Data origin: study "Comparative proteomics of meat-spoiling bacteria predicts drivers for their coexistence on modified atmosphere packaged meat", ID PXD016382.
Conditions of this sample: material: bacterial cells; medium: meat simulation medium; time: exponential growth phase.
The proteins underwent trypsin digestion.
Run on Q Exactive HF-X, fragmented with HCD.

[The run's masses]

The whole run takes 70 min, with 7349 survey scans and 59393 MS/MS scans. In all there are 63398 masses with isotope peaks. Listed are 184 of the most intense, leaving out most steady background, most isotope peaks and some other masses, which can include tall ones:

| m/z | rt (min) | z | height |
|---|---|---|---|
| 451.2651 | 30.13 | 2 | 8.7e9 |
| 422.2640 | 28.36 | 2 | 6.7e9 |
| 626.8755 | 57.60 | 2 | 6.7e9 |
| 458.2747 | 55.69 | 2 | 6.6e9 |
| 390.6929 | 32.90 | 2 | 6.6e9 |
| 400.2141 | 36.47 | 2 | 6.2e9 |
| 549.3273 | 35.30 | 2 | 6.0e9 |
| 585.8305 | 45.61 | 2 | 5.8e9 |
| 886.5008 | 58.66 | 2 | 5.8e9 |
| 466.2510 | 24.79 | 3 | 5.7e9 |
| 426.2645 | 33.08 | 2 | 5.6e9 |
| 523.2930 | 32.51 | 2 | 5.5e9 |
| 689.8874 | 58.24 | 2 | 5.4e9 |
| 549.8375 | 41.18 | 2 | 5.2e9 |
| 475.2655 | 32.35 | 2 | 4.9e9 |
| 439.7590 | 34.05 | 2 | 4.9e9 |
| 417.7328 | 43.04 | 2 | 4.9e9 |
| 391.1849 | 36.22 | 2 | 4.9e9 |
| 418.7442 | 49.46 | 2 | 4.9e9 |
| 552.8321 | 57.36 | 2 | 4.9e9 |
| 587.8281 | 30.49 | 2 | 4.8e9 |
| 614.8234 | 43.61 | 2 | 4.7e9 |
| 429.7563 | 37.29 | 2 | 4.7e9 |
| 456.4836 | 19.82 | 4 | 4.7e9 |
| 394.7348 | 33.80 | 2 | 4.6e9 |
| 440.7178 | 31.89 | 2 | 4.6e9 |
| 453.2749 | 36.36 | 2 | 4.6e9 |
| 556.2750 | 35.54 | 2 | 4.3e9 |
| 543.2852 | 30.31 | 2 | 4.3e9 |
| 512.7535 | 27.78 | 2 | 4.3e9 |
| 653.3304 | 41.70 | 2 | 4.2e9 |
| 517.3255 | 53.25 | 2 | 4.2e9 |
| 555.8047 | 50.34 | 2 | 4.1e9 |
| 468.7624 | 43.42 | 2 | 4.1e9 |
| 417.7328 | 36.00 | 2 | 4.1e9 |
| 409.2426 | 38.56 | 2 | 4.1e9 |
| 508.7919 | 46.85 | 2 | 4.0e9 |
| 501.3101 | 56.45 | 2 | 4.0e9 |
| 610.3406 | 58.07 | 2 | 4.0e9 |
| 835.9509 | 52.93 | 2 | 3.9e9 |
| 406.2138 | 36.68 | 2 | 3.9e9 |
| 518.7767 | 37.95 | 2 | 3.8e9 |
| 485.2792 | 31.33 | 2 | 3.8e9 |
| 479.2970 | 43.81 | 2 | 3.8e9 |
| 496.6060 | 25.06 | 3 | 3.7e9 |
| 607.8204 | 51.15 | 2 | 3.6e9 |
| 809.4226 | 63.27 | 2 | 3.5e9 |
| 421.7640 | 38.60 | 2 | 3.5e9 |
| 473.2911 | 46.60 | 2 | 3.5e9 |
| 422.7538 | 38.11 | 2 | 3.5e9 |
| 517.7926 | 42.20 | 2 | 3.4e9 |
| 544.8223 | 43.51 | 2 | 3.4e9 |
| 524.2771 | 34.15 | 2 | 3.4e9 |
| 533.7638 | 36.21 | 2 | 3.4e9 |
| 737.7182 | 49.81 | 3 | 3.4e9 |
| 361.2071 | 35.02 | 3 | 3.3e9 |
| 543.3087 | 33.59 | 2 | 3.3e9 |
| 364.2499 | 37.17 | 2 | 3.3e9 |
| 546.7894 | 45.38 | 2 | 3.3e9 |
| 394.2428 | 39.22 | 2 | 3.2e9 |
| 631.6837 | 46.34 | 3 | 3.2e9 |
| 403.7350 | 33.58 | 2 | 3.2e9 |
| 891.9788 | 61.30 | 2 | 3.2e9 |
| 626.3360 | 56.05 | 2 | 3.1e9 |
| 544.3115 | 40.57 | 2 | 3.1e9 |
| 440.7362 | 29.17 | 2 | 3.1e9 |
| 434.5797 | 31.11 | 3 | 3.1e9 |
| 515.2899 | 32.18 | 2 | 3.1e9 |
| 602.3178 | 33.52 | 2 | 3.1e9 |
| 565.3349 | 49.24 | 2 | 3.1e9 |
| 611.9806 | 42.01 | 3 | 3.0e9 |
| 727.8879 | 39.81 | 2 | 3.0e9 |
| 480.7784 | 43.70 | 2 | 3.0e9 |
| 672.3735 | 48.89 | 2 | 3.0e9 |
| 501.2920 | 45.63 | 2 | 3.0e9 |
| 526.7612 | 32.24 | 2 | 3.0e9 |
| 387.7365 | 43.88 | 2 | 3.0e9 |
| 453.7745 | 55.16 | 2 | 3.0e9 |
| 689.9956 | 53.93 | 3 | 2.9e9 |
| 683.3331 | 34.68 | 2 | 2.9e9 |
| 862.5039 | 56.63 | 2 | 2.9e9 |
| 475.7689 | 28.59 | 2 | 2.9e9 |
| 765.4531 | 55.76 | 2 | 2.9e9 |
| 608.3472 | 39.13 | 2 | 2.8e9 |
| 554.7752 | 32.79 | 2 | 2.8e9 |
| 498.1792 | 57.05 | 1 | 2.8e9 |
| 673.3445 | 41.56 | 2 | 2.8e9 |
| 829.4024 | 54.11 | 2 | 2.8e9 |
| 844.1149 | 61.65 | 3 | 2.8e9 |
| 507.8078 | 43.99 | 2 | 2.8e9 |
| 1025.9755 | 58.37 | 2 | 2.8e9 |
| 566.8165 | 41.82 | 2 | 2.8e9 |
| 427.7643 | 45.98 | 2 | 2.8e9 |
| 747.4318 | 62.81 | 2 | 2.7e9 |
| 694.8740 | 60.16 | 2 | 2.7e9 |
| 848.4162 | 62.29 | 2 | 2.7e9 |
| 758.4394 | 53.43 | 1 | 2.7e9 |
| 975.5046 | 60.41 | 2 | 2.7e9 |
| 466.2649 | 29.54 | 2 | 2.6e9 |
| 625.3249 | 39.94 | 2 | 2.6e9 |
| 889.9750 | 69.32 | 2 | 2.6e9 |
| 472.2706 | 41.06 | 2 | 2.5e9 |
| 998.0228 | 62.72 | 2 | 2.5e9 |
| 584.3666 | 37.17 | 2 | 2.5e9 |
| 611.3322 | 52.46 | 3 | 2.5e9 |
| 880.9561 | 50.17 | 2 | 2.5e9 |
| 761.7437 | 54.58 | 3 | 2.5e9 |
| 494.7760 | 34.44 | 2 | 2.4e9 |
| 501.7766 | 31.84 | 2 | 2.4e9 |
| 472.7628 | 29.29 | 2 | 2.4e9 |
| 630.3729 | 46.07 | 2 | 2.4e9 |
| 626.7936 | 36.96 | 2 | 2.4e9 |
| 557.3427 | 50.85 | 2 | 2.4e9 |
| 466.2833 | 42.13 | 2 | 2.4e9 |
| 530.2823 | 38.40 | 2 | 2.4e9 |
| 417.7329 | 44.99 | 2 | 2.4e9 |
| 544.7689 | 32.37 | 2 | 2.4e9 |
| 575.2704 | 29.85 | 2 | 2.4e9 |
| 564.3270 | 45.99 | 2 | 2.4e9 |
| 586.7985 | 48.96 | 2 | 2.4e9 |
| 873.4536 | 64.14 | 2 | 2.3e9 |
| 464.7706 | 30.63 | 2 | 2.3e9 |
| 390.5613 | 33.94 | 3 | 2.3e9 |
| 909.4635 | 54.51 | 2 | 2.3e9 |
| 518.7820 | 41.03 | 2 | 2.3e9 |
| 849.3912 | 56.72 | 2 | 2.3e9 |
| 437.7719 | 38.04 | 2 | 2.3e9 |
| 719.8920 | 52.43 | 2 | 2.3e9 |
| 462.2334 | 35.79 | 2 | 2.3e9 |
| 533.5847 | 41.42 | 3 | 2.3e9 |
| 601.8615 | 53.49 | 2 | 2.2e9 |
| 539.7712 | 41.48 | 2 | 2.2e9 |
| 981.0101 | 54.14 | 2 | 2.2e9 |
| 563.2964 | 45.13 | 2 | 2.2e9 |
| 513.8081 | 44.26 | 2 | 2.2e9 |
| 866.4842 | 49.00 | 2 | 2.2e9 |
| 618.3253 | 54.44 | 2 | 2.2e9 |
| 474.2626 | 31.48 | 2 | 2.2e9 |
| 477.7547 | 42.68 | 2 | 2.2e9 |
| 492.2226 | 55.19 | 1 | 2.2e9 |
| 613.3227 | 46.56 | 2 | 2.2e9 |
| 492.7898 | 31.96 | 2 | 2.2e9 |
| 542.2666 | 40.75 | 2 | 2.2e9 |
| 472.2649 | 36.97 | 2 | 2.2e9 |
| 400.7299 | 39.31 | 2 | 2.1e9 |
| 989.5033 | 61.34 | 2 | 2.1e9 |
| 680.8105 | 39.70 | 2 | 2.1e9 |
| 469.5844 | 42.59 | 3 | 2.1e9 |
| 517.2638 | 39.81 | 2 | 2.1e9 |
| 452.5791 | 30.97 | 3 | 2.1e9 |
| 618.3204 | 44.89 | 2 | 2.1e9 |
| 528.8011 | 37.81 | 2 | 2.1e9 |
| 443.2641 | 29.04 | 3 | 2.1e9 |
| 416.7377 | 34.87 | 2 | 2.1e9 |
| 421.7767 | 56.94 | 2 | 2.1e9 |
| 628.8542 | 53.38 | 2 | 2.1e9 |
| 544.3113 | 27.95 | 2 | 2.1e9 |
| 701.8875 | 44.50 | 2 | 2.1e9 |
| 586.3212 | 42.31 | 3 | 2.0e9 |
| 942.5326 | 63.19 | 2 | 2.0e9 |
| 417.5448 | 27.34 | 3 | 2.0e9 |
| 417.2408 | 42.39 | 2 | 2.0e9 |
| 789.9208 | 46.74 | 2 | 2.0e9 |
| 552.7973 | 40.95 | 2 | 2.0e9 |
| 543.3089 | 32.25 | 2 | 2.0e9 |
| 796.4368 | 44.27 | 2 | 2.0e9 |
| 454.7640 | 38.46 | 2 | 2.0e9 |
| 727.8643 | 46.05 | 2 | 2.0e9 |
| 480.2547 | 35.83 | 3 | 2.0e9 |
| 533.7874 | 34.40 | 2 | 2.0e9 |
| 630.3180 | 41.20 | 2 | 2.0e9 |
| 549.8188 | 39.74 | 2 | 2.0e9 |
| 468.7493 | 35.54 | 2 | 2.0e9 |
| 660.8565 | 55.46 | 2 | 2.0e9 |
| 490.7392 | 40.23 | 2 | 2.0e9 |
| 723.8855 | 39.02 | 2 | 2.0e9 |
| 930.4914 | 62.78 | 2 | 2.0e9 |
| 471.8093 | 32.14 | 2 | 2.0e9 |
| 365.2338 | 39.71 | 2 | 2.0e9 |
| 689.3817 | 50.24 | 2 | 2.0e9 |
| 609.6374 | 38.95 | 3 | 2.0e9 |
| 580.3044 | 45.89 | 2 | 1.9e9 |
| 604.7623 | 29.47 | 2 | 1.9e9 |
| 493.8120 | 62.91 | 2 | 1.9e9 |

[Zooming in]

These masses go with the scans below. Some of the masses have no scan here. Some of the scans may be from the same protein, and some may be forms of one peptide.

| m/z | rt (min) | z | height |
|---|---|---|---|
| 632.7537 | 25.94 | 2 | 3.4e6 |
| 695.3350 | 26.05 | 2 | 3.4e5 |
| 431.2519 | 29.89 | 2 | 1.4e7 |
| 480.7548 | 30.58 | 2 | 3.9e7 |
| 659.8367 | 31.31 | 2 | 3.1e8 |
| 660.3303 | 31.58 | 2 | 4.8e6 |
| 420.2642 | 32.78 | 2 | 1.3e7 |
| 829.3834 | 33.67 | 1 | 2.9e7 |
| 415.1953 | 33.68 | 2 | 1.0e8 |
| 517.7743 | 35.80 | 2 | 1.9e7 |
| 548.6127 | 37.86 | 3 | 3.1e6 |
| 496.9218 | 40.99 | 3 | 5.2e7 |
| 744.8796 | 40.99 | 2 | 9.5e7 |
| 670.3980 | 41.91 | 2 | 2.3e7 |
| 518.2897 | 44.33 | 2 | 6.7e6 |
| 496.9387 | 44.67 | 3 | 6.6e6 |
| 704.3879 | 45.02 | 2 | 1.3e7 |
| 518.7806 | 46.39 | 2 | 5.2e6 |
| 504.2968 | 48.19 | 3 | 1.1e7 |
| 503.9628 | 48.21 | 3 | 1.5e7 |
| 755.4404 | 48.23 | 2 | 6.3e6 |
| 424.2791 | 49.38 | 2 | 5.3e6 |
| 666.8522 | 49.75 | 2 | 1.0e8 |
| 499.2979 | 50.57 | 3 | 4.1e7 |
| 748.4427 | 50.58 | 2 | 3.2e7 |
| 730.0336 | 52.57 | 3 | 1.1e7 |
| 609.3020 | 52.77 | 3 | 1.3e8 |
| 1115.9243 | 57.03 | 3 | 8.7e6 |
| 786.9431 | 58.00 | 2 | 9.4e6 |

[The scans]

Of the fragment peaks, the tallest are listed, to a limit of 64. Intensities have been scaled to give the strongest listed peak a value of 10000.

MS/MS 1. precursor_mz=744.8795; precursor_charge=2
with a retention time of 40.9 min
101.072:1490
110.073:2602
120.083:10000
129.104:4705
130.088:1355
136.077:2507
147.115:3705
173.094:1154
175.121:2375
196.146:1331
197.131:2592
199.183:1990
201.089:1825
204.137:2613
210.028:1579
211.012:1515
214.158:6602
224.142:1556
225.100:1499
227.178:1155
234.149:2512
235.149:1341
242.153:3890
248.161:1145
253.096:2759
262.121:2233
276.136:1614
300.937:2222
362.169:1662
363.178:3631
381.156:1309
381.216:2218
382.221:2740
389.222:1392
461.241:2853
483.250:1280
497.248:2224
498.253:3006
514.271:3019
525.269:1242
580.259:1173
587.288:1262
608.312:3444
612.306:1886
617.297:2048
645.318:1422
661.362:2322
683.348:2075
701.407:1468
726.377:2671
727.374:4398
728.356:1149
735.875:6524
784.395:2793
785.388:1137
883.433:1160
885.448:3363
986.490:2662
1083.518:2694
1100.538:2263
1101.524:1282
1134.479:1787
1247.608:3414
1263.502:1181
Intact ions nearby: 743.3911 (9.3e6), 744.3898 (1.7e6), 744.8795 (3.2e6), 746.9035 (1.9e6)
Annotation: 101.072 (a1) | 120.083 (imm(F)) | 129.104 (y1-H2O) | 130.088 (y1-NH3) | 136.077 (imm(Y)) | 147.115 (y1) | 214.158 (a2) | 224.142 (b2-H2O) | 242.153 (b2) | 248.161 (y2) | 389.222 (b3) | 525.269 (y4) | 587.288 (b5-NH3) | 612.306 (y5) | 683.348 (y6) | 735.875 (precursor-H2O^2+) | 784.395 (y7) | 885.448 (y8) | 986.490 (y9) | 1083.518 (y10-NH3) | 1100.538 (y10) | 1247.608 (y11)
Shortlist:
* QLFNTTTASYNTK	0.99
Source protein: LemA family protein (C122C_1844, A0A9Q3SZP7)

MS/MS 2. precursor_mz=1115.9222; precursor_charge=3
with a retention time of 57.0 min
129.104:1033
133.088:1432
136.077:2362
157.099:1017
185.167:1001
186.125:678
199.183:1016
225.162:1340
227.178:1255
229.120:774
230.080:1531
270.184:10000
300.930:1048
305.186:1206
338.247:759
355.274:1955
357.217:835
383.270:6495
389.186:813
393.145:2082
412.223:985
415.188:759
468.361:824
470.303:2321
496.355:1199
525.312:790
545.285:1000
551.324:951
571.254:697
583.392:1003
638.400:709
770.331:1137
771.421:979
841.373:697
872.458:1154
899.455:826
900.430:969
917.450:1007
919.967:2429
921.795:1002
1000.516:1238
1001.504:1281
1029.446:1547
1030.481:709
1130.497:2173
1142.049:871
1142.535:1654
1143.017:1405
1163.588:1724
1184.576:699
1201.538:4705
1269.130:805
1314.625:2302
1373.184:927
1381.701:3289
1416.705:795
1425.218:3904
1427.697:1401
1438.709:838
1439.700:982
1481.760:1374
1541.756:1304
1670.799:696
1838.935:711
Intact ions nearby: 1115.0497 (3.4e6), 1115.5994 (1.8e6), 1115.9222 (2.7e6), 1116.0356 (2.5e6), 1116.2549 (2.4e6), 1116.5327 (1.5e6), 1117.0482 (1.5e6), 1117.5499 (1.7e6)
Annotation: 129.104 (a2) | 136.077 (imm(Y)) | 157.099 (b2) | 199.183 (internal LL-CO) | 227.178 (internal LL) | 230.080 (internal ND) | 270.184 (b3) | 305.186 (y3) | 355.274 (a4) | 383.270 (b4) | 468.361 (a5) | 496.355 (b5) | 551.324 (y5) | 583.392 (b6) | 771.421 (y7) | 872.458 (y8) | 1000.516 (y9) | 1163.588 (y10) | 1269.130 (y22^2+) | 1373.184 (y24-NH3^2+) | 1381.701 (y24^2+) | 1416.705 (y25-NH3^2+) | 1425.218 (y25^2+) | 1481.760 (y26^2+)
Shortlist:
* GVLLISPQGLQAENDKYQNIYQTGYFVGTK with an M+1 precursor	0.90
Source protein: Sucrose-6-phosphate hydrolase (KIJ12_03885, A0A9Q3SXC1)

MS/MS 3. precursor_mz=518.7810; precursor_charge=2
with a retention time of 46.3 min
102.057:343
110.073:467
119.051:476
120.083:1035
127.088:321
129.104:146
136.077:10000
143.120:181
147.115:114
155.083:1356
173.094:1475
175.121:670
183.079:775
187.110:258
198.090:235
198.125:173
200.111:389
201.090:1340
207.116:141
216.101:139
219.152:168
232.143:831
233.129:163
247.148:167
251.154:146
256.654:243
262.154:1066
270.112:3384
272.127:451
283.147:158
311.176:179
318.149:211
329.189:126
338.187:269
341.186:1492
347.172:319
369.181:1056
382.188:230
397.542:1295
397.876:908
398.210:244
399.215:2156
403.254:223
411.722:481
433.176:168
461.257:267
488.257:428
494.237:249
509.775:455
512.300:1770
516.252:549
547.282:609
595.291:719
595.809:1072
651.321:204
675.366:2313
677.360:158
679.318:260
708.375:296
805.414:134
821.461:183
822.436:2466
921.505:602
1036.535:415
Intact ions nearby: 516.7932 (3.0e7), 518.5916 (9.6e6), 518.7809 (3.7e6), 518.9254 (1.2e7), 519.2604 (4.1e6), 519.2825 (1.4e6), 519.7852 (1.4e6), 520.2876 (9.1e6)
Annotation: 120.083 (imm(F)) | 175.121 (y1) | 198.090 (b2-H2O) | 216.101 (b2) | 232.143 (y2) | 311.176 (b3-H2O) | 329.189 (b3) | 347.172 (y3) | 494.237 (y4) | 509.775 (precursor-H2O^2+) | 595.291 (y5) | 708.375 (y6) | 805.414 (b7) | 821.461 (y7)
Shortlist:
* QSLITFN(deam)GR	0.90
Source protein: Cytochrome B (KIJ07_03215, A0ABS7V287)

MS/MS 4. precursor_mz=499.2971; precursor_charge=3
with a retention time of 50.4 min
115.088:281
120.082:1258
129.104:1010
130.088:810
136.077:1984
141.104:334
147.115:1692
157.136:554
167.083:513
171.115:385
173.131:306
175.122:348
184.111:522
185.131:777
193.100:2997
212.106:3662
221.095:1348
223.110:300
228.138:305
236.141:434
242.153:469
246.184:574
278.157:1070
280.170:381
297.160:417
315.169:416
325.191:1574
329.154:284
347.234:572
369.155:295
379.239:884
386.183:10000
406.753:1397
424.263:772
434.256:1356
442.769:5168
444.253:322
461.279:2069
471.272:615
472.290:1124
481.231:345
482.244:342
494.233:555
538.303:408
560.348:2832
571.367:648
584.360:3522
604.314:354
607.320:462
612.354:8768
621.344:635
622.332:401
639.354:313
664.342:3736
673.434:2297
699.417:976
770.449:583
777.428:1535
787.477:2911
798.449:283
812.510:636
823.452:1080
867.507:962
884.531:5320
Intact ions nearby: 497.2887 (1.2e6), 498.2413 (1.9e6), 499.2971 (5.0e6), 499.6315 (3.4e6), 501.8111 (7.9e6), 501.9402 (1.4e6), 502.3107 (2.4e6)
Annotation: 129.104 (y1-H2O) | 130.088 (y1-NH3) | 147.115 (y1) | 184.111 (internal PN-CO) | 212.106 (internal PN) | 228.138 (internal NL) | 246.184 (y2) | 297.160 (internal VNT-H2O) | 315.169 (internal VNT) | 325.191 (internal IPN) | 347.234 (y3) | 369.155 (b3-NH3) | 386.183 (b3) | 424.263 (internal PNLV) | 434.256 (y8-NH3^2+) | 442.769 (y8^2+) | 444.253 (y4-NH3) | 461.279 (y4) | 482.244 (b4-NH3) | 538.303 (internal PNLVN) | 560.348 (y5) | 584.360 (a5) | 612.354 (b5) | 639.354 (internal PNLVNT) | 673.434 (y6) | 770.449 (y7-NH3) | 787.477 (y7) | 823.452 (b7) | 867.507 (y8-NH3) | 884.531 (y8)
Shortlist:
* RNDLIPNLVNTVK	0.99
Source protein: LemA family protein (C122C_1844, A0A9Q3SZP7)

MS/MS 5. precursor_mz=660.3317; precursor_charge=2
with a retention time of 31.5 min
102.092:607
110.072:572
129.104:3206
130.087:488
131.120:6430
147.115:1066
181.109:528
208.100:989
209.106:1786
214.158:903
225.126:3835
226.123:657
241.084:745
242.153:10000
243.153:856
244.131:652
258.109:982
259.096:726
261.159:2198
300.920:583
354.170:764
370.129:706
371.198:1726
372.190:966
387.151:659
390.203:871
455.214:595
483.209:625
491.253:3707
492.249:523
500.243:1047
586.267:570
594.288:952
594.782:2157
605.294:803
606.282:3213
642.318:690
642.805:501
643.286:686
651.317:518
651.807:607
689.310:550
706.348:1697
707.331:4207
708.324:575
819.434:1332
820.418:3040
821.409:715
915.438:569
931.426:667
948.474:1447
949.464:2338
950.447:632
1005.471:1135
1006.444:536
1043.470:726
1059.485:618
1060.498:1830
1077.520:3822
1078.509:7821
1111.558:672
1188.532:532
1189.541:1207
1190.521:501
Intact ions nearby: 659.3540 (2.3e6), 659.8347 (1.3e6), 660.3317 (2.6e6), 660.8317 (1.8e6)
Annotation: 129.104 (y1-H2O) | 130.087 (y1-NH3) | 147.115 (y1) | 214.158 (a2) | 225.126 (b2-NH3) | 241.084 (internal EE-H2O) | 242.153 (b2) | 244.131 (y2-NH3) | 259.096 (internal EE) | 261.159 (y2) | 354.170 (y6^2+) | 371.198 (b3) | 372.190 (y3-H2O) | 390.203 (y3) | 483.209 (b4-NH3) | 491.253 (y4) | 500.243 (b4) | 594.782 (y10-H2O^2+) | 606.282 (y5) | 651.317 (precursor-H2O^2+) | 651.807 (precursor-NH3^2+) | 707.331 (y6) | 820.418 (y7) | 949.464 (y8) | 1060.498 (y9-H2O) | 1078.509 (y9) | 1189.541 (y10-NH3)
Shortlist:
* LQEELTN(deam)TENK	0.98
Source protein: LemA family protein (C122C_1844, A0A9Q3SZP7)

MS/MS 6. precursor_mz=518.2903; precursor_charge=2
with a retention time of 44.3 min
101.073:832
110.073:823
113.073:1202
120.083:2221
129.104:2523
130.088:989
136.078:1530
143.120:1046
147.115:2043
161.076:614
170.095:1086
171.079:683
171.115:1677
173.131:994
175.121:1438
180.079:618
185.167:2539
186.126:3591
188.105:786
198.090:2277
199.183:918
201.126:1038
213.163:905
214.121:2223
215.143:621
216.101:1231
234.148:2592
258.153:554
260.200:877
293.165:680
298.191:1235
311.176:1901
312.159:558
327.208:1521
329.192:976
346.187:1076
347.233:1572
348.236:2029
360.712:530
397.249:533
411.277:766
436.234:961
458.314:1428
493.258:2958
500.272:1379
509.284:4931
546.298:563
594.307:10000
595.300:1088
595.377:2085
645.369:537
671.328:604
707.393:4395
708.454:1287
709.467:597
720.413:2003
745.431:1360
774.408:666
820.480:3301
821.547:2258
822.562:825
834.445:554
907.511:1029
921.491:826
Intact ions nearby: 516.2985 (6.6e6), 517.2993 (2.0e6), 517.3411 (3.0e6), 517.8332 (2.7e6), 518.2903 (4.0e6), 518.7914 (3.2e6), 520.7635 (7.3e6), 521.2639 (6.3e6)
Against scan 3, the neutral mass is about 0.98 Da lighter. Shared peaks include scan 3's b2 and y1. Shifted by that mass: scan 3's y3 to 346.187, y4 to 493.258, y5 to 594.307, y6 to 707.393, y7 to 820.480.
Annotation: 101.073 (a1) | 120.083 (imm(F)) | 175.121 (y1) | 188.105 (a2) | 198.090 (b2-H2O) | 216.101 (b2) | 311.176 (b3-H2O) | 312.159 (b3-NH3) | 346.187 (y3) | 493.258 (y4) | 509.284 (precursor-H2O^2+) | 594.307 (y5) | 707.393 (y6) | 820.480 (y7) | 907.511 (y8)
Shortlist:
* QSLITFNGR	0.99
Source protein: Cytochrome B (KIJ07_03215, A0ABS7V287)
Likely co-fragmented peptide: NVLIHGLIR, 2+, precursor 517.83. Ions: 214.121 (b2) | 327.208 (b3) | 458.314 (y4) | 595.377 (y5) | 821.547 (y7)

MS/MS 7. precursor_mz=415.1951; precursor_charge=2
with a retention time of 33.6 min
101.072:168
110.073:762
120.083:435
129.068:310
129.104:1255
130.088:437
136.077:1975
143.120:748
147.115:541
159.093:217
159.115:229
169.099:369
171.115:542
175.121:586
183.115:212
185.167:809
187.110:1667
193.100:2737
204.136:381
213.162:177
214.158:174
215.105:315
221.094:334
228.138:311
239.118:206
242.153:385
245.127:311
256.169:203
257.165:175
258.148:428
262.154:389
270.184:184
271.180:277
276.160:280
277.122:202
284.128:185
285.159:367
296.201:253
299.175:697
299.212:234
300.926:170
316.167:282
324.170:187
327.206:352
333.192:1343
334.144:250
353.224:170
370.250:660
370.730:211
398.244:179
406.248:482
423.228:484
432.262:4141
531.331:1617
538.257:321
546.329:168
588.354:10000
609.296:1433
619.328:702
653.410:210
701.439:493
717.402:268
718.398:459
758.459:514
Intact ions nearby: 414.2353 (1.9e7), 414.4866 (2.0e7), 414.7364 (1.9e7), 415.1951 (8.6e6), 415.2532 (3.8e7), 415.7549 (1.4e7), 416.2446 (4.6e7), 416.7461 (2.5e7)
Annotation: 120.083 (imm(F)) | 129.104 (y1-H2O) | 130.088 (y1-NH3) | 136.077 (imm(Y)) | 147.115 (y1) | 193.100 (a2) | 221.094 (b2) | 258.148 (y2-H2O) | 276.160 (y2) | 334.144 (internal ADF) | 423.228 (y3) | 538.257 (y4) | 609.296 (y5)
Shortlist:
* GYADFEK	0.99
Source protein: LemA family protein (C122C_1844, A0A9Q3SZP7)
Likely co-fragmented peptide: AGIGVVASR, 2+, precursor 415.25. Ions: 129.068 (b2) | 175.121 (y1) | 242.153 (b3) | 262.154 (y2) | 299.175 (b4) | 333.192 (y3) | 398.244 (b5) | 432.262 (y4) | 531.331 (y5) | 588.354 (y6) | 701.439 (y7) | 758.459 (y8)

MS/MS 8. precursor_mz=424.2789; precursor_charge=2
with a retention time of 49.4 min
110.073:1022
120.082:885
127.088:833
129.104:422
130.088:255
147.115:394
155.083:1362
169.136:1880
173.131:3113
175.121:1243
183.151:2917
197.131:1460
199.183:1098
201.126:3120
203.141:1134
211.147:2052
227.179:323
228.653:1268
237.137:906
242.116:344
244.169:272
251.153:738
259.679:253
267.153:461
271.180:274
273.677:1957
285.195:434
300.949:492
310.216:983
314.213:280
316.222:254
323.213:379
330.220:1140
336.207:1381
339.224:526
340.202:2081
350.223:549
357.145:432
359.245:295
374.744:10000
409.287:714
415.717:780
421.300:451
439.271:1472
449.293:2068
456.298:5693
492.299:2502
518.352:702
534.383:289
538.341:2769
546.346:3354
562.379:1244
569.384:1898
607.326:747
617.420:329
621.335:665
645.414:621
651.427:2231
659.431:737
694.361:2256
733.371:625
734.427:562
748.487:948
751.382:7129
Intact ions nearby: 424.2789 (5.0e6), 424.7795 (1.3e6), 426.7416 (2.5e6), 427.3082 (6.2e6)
Annotation: 110.073 (imm(H)) | 169.136 (a2) | 197.131 (b2) | 203.141 (y2) | 310.216 (b3) | 323.213 (b6^2+) | 336.207 (internal VVH) | 340.202 (y3) | 350.223 (internal VHI) | 374.744 (y7^2+) | 409.287 (b4) | 439.271 (y4) | 449.293 (internal LVVH) | 538.341 (y5) | 546.346 (internal PLVVH) | 617.420 (a6) | 645.414 (b6) | 651.427 (y6) | 659.431 (internal PLVVHI) | 748.487 (y7)
Shortlist:
* VPLVVHIA	0.99
Source protein: Cytochrome B (KIJ07_03215, A0ABS7V287)

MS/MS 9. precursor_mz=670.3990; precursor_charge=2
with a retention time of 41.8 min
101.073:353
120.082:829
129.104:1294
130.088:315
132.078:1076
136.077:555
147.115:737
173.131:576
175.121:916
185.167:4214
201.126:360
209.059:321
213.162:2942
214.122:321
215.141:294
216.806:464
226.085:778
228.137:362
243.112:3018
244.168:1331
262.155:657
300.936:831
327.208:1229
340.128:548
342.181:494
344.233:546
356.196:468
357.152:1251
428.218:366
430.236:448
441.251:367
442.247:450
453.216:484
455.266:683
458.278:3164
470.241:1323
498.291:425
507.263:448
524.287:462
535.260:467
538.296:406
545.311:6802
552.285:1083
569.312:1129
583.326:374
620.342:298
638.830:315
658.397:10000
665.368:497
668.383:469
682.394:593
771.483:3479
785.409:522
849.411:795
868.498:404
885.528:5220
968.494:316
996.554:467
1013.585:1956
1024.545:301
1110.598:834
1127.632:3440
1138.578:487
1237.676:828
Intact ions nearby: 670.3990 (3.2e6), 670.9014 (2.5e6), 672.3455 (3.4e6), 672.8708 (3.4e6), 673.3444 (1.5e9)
Annotation: 101.073 (imm(Q)) | 173.131 (internal IS-CO) | 175.121 (y1) | 185.167 (a2) | 201.126 (internal IS) | 213.162 (b2) | 214.122 (internal VN) | 228.137 (internal NI) | 243.112 (internal NQ) | 262.155 (y2) | 327.208 (b3) | 342.181 (internal VNQ) | 356.196 (internal QNI) | 441.251 (y4-NH3) | 455.266 (b4) | 458.278 (y4) | 470.241 (internal NQNI) | 498.291 (y9-H2O^2+) | 545.311 (y5) | 552.285 (b5-NH3) | 569.312 (b5) | 658.397 (y6) | 665.368 (b6-NH3) | 682.394 (b6) | 771.483 (y7) | 868.498 (y8-NH3) | 885.528 (y8) | 996.554 (y9-NH3) | 1013.585 (y9) | 1110.598 (y10-NH3) | 1127.632 (y10)
Shortlist:
* IVNQNIISPVSR	0.99
Source protein: Cytochrome B (KIJ07_03215, A0ABS7V287)

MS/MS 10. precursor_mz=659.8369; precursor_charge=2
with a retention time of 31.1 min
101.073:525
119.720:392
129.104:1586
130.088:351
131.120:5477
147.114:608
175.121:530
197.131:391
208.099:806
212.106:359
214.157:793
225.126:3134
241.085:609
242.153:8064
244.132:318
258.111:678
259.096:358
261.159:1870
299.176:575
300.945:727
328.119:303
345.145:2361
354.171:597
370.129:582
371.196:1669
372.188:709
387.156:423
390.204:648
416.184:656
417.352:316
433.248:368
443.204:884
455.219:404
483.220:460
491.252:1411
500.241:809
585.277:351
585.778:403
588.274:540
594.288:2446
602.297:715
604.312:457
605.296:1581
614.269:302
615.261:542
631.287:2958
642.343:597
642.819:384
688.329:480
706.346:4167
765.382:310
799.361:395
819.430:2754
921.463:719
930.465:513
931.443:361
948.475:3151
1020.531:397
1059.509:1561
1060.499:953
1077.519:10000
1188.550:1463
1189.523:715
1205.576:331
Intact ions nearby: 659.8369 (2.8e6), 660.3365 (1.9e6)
Relative to scan 5, this peptide measures about 0.99 Da lighter. Recurring here: scan 5's b2, b3, b4, y1, y2, y3 and y4. Shifted by that mass: scan 5's y5 to 605.296, y6 to 706.346, y7 to 819.430, y8 to 948.475, y9 to 1077.519.
Annotation: 101.073 (imm(Q)) | 129.104 (y1-H2O) | 130.088 (y1-NH3) | 147.114 (y1) | 214.157 (a2) | 225.126 (b2-NH3) | 241.085 (internal EE-H2O) | 242.153 (b2) | 244.132 (y2-NH3) | 258.111 (internal QE) | 259.096 (internal EE) | 261.159 (y2) | 345.145 (internal NTE) | 354.171 (b3-NH3) | 371.196 (b3) | 372.188 (y3-H2O) | 387.156 (internal QEE) | 390.204 (y3) | 483.220 (b4-NH3) | 491.252 (y4) | 500.241 (b4) | 588.274 (y5-NH3) | 594.288 (y10-H2O^2+) | 605.296 (y5) | 688.329 (y6-H2O) | 706.346 (y6) | 819.430 (y7) | 930.465 (y8-H2O) | 931.443 (y8-NH3) | 948.475 (y8) | 1059.509 (y9-H2O) | 1060.499 (y9-NH3) | 1077.519 (y9) | 1188.550 (y10-NH3) | 1205.576 (y10)
Shortlist:
* LQEELTNTENK	0.99
Source protein: LemA family protein (C122C_1844, A0A9Q3SZP7)

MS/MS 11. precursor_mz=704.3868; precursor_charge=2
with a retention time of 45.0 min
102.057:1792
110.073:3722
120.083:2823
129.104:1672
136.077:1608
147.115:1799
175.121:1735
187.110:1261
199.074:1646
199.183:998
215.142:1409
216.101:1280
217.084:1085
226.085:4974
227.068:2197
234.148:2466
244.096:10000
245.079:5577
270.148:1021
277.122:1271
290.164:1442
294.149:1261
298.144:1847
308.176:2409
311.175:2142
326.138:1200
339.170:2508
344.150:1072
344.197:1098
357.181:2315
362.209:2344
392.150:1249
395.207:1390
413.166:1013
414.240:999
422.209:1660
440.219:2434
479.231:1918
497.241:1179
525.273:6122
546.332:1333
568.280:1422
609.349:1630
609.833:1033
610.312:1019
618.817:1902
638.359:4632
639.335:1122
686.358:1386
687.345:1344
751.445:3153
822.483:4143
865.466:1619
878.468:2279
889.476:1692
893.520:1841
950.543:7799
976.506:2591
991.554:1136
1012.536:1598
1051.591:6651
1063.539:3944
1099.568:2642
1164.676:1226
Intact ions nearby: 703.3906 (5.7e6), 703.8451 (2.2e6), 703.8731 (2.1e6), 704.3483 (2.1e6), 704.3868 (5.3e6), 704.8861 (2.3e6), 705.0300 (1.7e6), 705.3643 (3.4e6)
Annotation: 102.057 (a1) | 129.104 (y1-H2O) | 136.077 (imm(Y)) | 147.115 (y1) | 215.142 (internal LT) | 216.101 (a2) | 226.085 (b2-H2O) | 227.068 (b2-NH3) | 234.148 (y2) | 244.096 (b2) | 339.170 (b3-H2O) | 344.197 (y3-H2O) | 357.181 (b3) | 362.209 (y3) | 440.219 (b4-H2O) | 497.241 (b5-H2O) | 525.273 (y4) | 568.280 (b6-H2O) | 638.359 (y5) | 751.445 (y6) | 822.483 (y7) | 893.520 (y8) | 950.543 (y9) | 1051.591 (y10) | 1164.676 (y11)
Shortlist:
* ENLTGAAIIYQSK	0.99
Source protein: Sucrose-6-phosphate hydrolase (KIJ12_03885, A0A9Q3SXC1)
Likely co-fragmented peptide: EDVSSDDLTNALK, 2+, precursor 703.84. Ions: 245.079 (b2) | 344.150 (b3) | 546.332 (y5) | 889.476 (y8) | 976.506 (y9) | 1063.539 (y10)

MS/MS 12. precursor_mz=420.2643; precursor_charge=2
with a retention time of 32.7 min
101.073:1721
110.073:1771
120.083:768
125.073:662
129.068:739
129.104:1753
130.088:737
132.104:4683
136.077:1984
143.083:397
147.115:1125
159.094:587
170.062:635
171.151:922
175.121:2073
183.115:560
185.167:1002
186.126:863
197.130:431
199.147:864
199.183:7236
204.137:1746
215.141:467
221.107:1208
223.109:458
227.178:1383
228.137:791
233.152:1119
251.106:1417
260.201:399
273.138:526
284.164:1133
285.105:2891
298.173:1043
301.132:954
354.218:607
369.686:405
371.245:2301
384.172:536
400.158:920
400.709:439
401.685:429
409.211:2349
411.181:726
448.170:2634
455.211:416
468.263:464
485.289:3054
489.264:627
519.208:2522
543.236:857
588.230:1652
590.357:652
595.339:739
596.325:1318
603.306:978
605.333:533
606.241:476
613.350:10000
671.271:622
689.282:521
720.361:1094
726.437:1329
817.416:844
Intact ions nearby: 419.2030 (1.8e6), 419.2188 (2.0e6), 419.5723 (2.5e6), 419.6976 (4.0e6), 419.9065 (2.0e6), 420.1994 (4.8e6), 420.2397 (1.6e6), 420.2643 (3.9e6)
Annotation: 101.073 (imm(Q)) | 175.121 (y1) | 199.183 (a2) | 227.178 (b2) | 354.218 (y3-NH3) | 371.245 (y3) | 468.263 (y4-NH3) | 485.289 (y4) | 596.325 (y5-NH3) | 613.350 (y5) | 726.437 (y6)
Shortlist:
* LIQNPVR	0.99
Source protein: Sucrose-6-phosphate hydrolase (KIJ12_03885, A0A9Q3SXC1)

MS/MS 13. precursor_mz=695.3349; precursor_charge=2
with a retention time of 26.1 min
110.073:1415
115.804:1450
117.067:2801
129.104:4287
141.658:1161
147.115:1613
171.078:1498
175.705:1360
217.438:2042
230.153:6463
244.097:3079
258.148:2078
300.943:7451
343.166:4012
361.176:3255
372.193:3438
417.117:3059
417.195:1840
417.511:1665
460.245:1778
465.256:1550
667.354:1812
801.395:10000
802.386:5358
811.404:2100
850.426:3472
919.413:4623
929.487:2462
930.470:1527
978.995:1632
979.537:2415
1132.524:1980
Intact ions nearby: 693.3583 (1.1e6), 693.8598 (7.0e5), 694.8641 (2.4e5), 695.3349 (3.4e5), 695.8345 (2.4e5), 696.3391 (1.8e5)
Annotation: nothing assigned
Shortlist: not identified

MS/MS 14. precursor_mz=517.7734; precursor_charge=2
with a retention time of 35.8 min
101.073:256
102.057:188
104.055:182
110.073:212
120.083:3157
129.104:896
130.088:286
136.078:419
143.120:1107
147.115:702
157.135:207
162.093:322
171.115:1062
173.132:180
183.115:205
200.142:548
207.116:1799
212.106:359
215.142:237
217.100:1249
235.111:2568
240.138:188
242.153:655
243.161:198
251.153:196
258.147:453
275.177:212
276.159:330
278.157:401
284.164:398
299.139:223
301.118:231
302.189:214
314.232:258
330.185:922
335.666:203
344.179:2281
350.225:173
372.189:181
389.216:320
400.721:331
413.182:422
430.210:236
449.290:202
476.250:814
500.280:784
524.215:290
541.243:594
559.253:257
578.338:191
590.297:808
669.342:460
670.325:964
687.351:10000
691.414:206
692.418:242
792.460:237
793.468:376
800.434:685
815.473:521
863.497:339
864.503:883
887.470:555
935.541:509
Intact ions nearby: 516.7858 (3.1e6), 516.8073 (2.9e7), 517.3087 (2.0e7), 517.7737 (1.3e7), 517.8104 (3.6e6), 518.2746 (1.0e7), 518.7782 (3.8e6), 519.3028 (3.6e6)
Annotation: 101.073 (imm(Q)) | 120.083 (imm(F)) | 129.104 (y1-H2O) | 130.088 (y1-NH3) | 147.115 (y1) | 207.116 (a2) | 212.106 (internal PN) | 217.100 (b2-H2O) | 235.111 (b2) | 258.147 (y2-NH3) | 275.177 (y2) | 299.139 (internal PNS) | 330.185 (b3-H2O) | 335.666 (y6-NH3^2+) | 344.179 (y6^2+) | 372.189 (y3-NH3) | 389.216 (y3) | 400.721 (y7^2+) | 413.182 (internal PNSN) | 476.250 (y4) | 541.243 (internal PNSNQ) | 590.297 (y5) | 669.342 (y6-H2O) | 670.325 (y6-NH3) | 687.351 (y6) | 800.434 (y7) | 887.470 (y8)
Shortlist:
* FSIPNSNQK	0.99
Source protein: Cytochrome B (KIJ07_03215, A0ABS7V287)

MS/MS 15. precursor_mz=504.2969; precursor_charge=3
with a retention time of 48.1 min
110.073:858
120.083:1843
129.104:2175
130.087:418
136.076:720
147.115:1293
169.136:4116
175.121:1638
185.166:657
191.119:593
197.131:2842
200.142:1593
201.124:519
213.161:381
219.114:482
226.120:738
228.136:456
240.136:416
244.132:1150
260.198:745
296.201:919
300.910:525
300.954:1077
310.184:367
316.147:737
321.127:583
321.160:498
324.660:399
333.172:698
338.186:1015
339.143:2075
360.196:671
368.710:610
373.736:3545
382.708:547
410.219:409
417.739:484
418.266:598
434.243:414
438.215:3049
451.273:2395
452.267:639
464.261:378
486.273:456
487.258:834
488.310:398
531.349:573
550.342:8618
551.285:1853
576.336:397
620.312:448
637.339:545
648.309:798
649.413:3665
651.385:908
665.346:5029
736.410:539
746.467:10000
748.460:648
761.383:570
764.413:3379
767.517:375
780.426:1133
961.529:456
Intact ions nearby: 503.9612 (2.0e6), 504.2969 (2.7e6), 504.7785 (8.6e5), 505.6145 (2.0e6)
Annotation: 110.073 (imm(H)) | 136.076 (imm(Y)) | 169.136 (internal VP-CO) | 175.121 (y1) | 185.166 (internal VI-CO) | 197.131 (internal VP) | 200.142 (internal IN-CO) | 213.161 (internal VI) | 228.136 (internal IN) | 296.201 (internal VPV) | 321.160 (y2-NH3) | 324.660 (b6-NH3^2+) | 333.172 (b6^2+) | 338.186 (y2) | 339.143 (b3) | 373.736 (y6^2+) | 382.708 (b7^2+) | 410.219 (a4) | 434.243 (y3-NH3) | 438.215 (b4) | 451.273 (y3) | 550.342 (y4) | 649.413 (y5) | 665.346 (b6) | 746.467 (y6) | 764.413 (b7)
Shortlist:
* NSHVINVPVVIYR with an M+1 precursor	0.99
Source protein: Cytochrome B (KIJ07_03215, A0ABS7V287)

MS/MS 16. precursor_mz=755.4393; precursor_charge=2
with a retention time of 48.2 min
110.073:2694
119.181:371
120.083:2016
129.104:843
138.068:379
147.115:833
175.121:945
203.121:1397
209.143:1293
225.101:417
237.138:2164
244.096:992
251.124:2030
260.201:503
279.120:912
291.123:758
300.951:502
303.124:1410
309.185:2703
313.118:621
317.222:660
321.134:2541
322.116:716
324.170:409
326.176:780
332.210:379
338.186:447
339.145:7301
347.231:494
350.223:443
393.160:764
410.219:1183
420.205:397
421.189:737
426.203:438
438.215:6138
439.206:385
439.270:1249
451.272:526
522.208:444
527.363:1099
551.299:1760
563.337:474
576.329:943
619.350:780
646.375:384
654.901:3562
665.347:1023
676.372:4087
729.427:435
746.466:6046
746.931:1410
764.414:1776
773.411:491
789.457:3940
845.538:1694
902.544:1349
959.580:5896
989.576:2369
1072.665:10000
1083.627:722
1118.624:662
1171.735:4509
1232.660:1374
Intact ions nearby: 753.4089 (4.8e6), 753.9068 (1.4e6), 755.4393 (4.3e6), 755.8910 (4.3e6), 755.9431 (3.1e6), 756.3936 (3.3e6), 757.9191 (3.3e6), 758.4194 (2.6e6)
Annotation: 110.073 (imm(H)) | 175.121 (y1) | 209.143 (internal HV-CO) | 225.101 (internal SH) | 237.138 (internal HV) | 321.134 (b3-H2O) | 322.116 (b3-NH3) | 324.170 (b6-H2O^2+) | 338.186 (y2) | 339.145 (b3) | 350.223 (internal HVI) | 410.219 (a4) | 420.205 (b4-H2O) | 421.189 (b4-NH3) | 438.215 (b4) | 451.272 (y3) | 551.299 (b5) | 654.901 (y11^2+) | 665.347 (b6) | 746.466 (y6) | 746.931 (precursor-NH3^2+) | 764.414 (b7) | 845.538 (y7) | 959.580 (y8) | 1072.665 (y9) | 1171.735 (y10)
Shortlist:
* NSHVINVPVVIYR	0.99
Source protein: Cytochrome B (KIJ07_03215, A0ABS7V287)

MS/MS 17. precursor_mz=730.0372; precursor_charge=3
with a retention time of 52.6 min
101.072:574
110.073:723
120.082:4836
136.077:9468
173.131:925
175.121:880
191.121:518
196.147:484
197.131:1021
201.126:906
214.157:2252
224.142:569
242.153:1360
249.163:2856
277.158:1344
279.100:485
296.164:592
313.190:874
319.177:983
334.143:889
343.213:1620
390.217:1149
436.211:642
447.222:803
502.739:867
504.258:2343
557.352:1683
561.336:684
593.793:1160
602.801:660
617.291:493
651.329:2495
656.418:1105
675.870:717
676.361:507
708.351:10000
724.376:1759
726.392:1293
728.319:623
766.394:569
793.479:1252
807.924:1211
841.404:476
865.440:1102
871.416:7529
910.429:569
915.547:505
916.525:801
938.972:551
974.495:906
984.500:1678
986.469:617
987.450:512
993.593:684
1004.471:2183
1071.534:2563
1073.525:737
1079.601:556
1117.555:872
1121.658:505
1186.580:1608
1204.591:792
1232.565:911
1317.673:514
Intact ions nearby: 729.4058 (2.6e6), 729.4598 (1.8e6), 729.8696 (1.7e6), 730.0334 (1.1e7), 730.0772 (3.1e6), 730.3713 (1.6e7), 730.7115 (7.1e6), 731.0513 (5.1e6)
Annotation: 101.072 (imm(Q)) | 110.073 (imm(H)) | 120.082 (imm(F)) | 136.077 (imm(Y)) | 173.131 (internal IS-CO) | 175.121 (y1) | 201.126 (internal IS) | 249.163 (a2) | 277.158 (b2) | 319.177 (y3) | 390.217 (y4) | 436.211 (y8^2+) | 502.739 (b8^2+) | 504.258 (y5) | 593.793 (b10-H2O^2+) | 602.801 (b10^2+) | 651.329 (y6) | 708.351 (y7) | 871.416 (y8) | 984.500 (y9) | 987.450 (b8-NH3) | 1004.471 (b8) | 1071.534 (y10) | 1117.555 (b9) | 1186.580 (b10-H2O) | 1204.591 (b10) | 1317.673 (b11)
Shortlist:
* YLNFHNSQISLYGFNASGR	0.99
Source protein: Cytochrome B (KIJ07_03215, A0ABS7V287)
Likely co-fragmented peptide: QLAFDYTNDGASLHVTLPAR, 3+, precursor 730.38. Ions: 242.153 (b2) | 313.190 (b3) | 343.213 (y3) | 656.418 (y6) | 793.479 (y7) | 993.593 (y9) | 1121.658 (y11)

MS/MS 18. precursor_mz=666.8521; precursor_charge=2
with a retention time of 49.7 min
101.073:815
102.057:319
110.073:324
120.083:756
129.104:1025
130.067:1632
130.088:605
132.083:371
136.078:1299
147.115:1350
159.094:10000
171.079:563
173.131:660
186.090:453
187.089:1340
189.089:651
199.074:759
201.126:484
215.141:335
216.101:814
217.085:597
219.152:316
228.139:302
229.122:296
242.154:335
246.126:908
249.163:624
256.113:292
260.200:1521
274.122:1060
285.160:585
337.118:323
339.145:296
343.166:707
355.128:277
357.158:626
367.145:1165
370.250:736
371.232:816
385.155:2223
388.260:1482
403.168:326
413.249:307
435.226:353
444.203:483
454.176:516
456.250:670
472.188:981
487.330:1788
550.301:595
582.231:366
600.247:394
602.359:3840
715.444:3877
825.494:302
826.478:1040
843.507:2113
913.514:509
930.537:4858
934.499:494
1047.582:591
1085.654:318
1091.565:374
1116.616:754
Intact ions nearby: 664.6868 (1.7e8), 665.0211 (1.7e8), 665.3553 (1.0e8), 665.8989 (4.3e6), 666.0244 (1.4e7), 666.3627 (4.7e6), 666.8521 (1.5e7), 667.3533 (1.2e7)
Annotation: 101.073 (imm(Q)) | 102.057 (a1) | 129.104 (y1-H2O) | 130.088 (y1-NH3) | 147.115 (y1) | 159.094 (imm(W)) | 189.089 (a2) | 199.074 (b2-H2O) | 201.126 (internal ID-CO) | 216.101 (internal SQ) | 217.085 (b2) | 228.139 (internal VQ) | 229.122 (internal ID) | 242.154 (internal QI) | 246.126 (internal SW-CO) | 256.113 (internal SW-H2O) | 260.200 (y2) | 274.122 (internal SW) | 343.166 (internal DVQ) | 370.250 (y3-H2O) | 371.232 (y3-NH3) | 385.155 (b3-H2O) | 388.260 (y3) | 403.168 (b3) | 413.249 (y7-H2O^2+) | 456.250 (internal QIDV) | 472.188 (b4-H2O) | 487.330 (y4) | 550.301 (y9-NH3^2+) | 600.247 (b5-H2O) | 602.359 (y5) | 715.444 (y6) | 825.494 (y7-H2O) | 826.478 (y7-NH3) | 843.507 (y7) | 913.514 (y8-NH3) | 930.537 (y8) | 1116.616 (y9)
Shortlist:
* ESWSQIDVQLK	0.99
Source protein: LemA family protein (C122C_1844, A0A9Q3SZP7)

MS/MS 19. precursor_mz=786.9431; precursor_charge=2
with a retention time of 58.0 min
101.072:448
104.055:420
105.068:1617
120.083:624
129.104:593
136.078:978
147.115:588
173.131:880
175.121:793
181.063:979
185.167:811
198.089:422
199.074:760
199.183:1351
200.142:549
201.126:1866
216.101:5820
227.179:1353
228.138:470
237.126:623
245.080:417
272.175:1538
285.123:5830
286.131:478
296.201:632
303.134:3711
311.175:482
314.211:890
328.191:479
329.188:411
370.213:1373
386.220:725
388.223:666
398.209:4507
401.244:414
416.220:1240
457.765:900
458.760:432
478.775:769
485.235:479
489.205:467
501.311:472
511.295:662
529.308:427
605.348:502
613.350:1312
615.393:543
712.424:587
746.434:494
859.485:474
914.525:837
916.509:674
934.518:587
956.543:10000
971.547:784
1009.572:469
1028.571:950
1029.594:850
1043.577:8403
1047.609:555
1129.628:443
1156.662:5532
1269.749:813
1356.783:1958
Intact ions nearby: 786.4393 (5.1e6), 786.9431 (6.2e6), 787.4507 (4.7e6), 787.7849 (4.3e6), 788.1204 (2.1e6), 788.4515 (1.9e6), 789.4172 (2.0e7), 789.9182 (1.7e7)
Annotation: 101.072 (imm(Q)) | 120.083 (imm(F)) | 173.131 (internal SI-CO) | 175.121 (y1) | 198.089 (b2-H2O) | 199.074 (b2-NH3) | 199.183 (internal IL-CO) | 200.142 (internal NL-CO) | 201.126 (internal SI) | 216.101 (b2) | 227.179 (internal IL) | 228.138 (internal NL) | 272.175 (y2) | 285.123 (b3-H2O) | 296.201 (internal SIL-H2O) | 303.134 (b3) | 311.175 (internal QSI-H2O) | 314.211 (internal SIL) | 329.188 (internal QSI) | 386.220 (y3) | 388.223 (a4) | 398.209 (b4-H2O) | 401.244 (internal SILS) | 416.220 (b4) | 478.775 (y8^2+) | 501.311 (a5) | 511.295 (b5-H2O) | 529.308 (b5) | 613.350 (y5) | 712.424 (y6) | 859.485 (y7) | 956.543 (y8) | 1043.577 (y9) | 1156.662 (y10) | 1269.749 (y11) | 1356.783 (y12)
Shortlist:
* SQSILSPFVNLNPR with an M+1 precursor	0.99
Source protein: Cytochrome B (KIJ07_03215, A0ABS7V287)

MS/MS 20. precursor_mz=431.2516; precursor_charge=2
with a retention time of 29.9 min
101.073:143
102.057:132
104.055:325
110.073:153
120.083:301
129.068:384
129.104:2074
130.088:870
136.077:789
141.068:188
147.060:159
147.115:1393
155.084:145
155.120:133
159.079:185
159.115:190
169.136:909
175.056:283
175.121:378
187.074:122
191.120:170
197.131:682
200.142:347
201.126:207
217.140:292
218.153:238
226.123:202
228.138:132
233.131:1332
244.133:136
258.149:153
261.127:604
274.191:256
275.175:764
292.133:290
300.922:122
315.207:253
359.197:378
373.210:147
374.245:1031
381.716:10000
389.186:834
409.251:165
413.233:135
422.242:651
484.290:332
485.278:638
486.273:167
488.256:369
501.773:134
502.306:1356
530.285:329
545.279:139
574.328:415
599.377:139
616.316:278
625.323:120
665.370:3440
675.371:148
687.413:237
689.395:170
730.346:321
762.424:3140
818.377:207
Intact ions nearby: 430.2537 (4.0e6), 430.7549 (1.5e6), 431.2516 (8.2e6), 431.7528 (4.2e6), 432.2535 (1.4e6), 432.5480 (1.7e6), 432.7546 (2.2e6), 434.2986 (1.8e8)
Annotation: 101.073 (imm(Q)) | 129.068 (internal GA) | 129.104 (y1-H2O) | 130.088 (y1-NH3) | 136.077 (imm(Y)) | 147.115 (y1) | 169.136 (a2) | 197.131 (b2) | 200.142 (y2-H2O) | 201.126 (y2-NH3) | 218.153 (y2) | 228.138 (internal QV) | 233.131 (internal PY-CO) | 258.149 (y3-NH3) | 261.127 (internal PY) | 275.175 (y3) | 292.133 (internal YQ) | 374.245 (y4) | 381.716 (y7^2+) | 389.186 (internal PYQ) | 422.242 (precursor-H2O^2+) | 485.278 (y5-NH3) | 488.256 (b4) | 502.306 (y5) | 545.279 (internal PYQVG) | 616.316 (internal PYQVGA) | 665.370 (y6) | 762.424 (y7)
Shortlist:
* VPYQVGAK	0.99
Source protein: Sucrose-6-phosphate hydrolase (KIJ12_03885, A0A9Q3SXC1)

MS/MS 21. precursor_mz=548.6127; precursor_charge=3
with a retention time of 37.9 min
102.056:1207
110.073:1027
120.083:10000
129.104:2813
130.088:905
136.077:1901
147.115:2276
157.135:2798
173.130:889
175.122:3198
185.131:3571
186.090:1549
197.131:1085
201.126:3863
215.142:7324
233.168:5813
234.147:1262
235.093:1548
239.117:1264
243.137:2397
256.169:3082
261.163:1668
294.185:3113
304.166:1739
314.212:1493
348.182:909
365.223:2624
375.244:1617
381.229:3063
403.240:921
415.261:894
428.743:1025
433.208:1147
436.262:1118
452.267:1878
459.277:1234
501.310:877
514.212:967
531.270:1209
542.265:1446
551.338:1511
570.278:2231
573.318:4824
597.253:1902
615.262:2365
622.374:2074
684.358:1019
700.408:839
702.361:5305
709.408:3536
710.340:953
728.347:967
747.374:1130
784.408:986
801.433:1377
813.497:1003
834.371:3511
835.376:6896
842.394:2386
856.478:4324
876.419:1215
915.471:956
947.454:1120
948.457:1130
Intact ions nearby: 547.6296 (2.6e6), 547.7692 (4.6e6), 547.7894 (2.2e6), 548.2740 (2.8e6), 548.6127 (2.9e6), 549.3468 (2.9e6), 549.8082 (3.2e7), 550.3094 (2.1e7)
Annotation: 102.056 (imm(E)) | 110.073 (imm(H)) | 175.122 (y1) | 239.117 (b2) | 459.277 (y4) | 514.212 (b5) | 573.318 (y5) | 597.253 (b6-H2O) | 615.262 (b6) | 684.358 (y6-H2O) | 702.361 (y6) | 710.340 (b7-H2O) | 728.347 (b7) | 784.408 (y7-NH3) | 801.433 (y7) | 842.394 (b8) | 915.471 (y8)
Shortlist:
* THSGMTLNVENGNIR with an M+1 precursor	0.99
Source protein: Sucrose-6-phosphate hydrolase (KIJ12_03885, A0A9Q3SXC1)

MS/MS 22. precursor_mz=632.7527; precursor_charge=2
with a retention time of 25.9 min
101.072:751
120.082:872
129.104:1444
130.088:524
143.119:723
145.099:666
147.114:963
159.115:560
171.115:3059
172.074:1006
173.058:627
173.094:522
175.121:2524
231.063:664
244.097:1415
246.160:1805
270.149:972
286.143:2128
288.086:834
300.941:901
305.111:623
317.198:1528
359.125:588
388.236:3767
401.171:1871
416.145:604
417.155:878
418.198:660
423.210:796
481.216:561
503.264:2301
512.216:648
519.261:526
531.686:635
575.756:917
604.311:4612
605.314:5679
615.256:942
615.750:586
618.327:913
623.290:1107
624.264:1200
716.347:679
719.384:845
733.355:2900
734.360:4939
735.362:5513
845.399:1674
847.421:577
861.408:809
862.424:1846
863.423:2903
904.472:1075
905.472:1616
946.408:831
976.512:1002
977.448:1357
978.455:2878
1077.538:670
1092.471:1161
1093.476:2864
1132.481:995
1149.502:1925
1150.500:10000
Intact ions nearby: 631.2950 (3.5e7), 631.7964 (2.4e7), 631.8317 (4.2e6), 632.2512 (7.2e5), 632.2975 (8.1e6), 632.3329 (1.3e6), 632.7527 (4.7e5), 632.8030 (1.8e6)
Annotation: nothing assigned
Shortlist: unknown

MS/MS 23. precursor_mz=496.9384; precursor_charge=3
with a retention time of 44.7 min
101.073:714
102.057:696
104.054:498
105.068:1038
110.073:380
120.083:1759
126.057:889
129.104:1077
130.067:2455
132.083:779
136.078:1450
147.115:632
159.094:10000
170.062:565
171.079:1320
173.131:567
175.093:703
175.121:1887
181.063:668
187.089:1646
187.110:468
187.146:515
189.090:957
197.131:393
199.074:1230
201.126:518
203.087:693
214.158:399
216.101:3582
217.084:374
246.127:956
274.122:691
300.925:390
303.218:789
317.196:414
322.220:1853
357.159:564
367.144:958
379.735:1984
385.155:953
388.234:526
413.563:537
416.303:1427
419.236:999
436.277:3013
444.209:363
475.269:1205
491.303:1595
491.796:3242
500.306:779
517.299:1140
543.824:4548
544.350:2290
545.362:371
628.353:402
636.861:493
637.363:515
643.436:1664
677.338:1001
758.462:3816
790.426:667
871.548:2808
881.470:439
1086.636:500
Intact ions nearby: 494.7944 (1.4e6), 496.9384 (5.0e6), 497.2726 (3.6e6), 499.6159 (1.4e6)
Compared with scan 18, this peptide measures about 156.10 Da heavier. Recurring here: that scan's b2. Shifted by that mass: that scan's y1 to 303.218 (y2 here), y2 to 416.303 (y3 here), y4 to 643.436 (y5 here), y5 to 758.462 (y6 here), y6 to 871.548 (y7 here).
Annotation: 101.073 (imm(Q)) | 102.057 (a1) | 159.094 (imm(W)) | 175.121 (y1) | 189.090 (a2) | 199.074 (b2-H2O) | 216.101 (internal SQ) | 217.084 (b2) | 246.127 (internal SW-CO) | 274.122 (internal SW) | 303.218 (y2) | 322.220 (y5^2+) | 379.735 (y6^2+) | 385.155 (b3-H2O) | 416.303 (y3) | 436.277 (y7^2+) | 491.303 (y8-H2O^2+) | 491.796 (y8-NH3^2+) | 500.306 (y8^2+) | 543.824 (y9^2+) | 628.353 (y10-NH3^2+) | 636.861 (y10^2+) | 637.363 (y10^2+ iso1) | 643.436 (y5) | 758.462 (y6) | 871.548 (y7) | 1086.636 (y9)
Shortlist:
* ESWSQIDVQLKR	0.99
Source protein: LemA family protein (C122C_1844, A0A9Q3SZP7)

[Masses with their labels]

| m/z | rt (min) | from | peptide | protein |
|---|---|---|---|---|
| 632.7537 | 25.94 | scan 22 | unknown | - |
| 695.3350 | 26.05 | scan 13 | unknown | - |
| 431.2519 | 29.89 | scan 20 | VPYQVGAK | Sucrose-6-phosphate hydrolase (A0A9Q3SXC1) |
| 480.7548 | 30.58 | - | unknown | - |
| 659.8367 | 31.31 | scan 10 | LQEELTNTENK | LemA family protein (A0A9Q3SZP7) |
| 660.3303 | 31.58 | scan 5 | LQEELTN(deam)TENK | LemA family protein (A0A9Q3SZP7) |
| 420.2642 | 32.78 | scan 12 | LIQNPVR | Sucrose-6-phosphate hydrolase (A0A9Q3SXC1) |
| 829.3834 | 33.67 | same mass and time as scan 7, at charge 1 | GYADFEK | LemA family protein (A0A9Q3SZP7) |
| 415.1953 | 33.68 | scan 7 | GYADFEK | LemA family protein (A0A9Q3SZP7) |
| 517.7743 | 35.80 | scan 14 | FSIPNSNQK | Cytochrome B (A0ABS7V287) |
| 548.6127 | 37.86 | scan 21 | THSGMTLNVENGNIR with an M+1 precursor | Sucrose-6-phosphate hydrolase (A0A9Q3SXC1) |
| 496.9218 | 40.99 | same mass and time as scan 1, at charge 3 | QLFNTTTASYNTK | LemA family protein (A0A9Q3SZP7) |
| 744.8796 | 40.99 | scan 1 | QLFNTTTASYNTK | LemA family protein (A0A9Q3SZP7) |
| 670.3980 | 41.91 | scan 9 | IVNQNIISPVSR | Cytochrome B (A0ABS7V287) |
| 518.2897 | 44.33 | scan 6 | QSLITFNGR | Cytochrome B (A0ABS7V287) |
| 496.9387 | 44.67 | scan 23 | ESWSQIDVQLKR | LemA family protein (A0A9Q3SZP7) |
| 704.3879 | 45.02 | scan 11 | ENLTGAAIIYQSK | Sucrose-6-phosphate hydrolase (A0A9Q3SXC1) |
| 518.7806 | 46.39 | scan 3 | QSLITFN(deam)GR | Cytochrome B (A0ABS7V287) |
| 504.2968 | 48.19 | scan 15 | NSHVINVPVVIYR with an M+1 precursor | Cytochrome B (A0ABS7V287) |
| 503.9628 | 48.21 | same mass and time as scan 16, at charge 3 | NSHVINVPVVIYR | Cytochrome B (A0ABS7V287) |
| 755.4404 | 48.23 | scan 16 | NSHVINVPVVIYR | Cytochrome B (A0ABS7V287) |
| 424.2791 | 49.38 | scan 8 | VPLVVHIA | Cytochrome B (A0ABS7V287) |
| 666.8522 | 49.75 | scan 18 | ESWSQIDVQLK | LemA family protein (A0A9Q3SZP7) |
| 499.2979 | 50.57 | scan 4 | RNDLIPNLVNTVK | LemA family protein (A0A9Q3SZP7) |
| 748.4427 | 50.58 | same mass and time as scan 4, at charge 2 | RNDLIPNLVNTVK | LemA family protein (A0A9Q3SZP7) |
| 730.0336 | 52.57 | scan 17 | YLNFHNSQISLYGFNASGR | Cytochrome B (A0ABS7V287) |
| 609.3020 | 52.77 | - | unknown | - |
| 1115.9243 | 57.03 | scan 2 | GVLLISPQGLQAENDKYQNIYQTGYFVGTK with an M+1 precursor | Sucrose-6-phosphate hydrolase (A0A9Q3SXC1) |
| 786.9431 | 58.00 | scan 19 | SQSILSPFVNLNPR with an M+1 precursor | Cytochrome B (A0ABS7V287) |

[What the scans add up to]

- Scans 1, 4, 5, 7, 10, 18 and 23: 6 peptides of LemA family protein (C122C_1844, A0A9Q3SZP7). These scans cover residues 33-64, 119-129 and 135-147 of its 182 residues.
- Scans 2, 11, 12, 20 and 21: 5 peptides of Sucrose-6-phosphate hydrolase (KIJ12_03885, A0A9Q3SXC1). These scans cover residues 144-151, 198-210, 244-273, 345-351 and 423-437 of its 500 residues.
- Scans 3, 6, 8, 9, 14, 15, 16, 17 and 19: 7 peptides of Cytochrome B (KIJ07_03215, A0ABS7V287). These scans cover residues 62-80, 259-272, 414-422, 466-477, 496-517 and 546-553 of its 575 residues.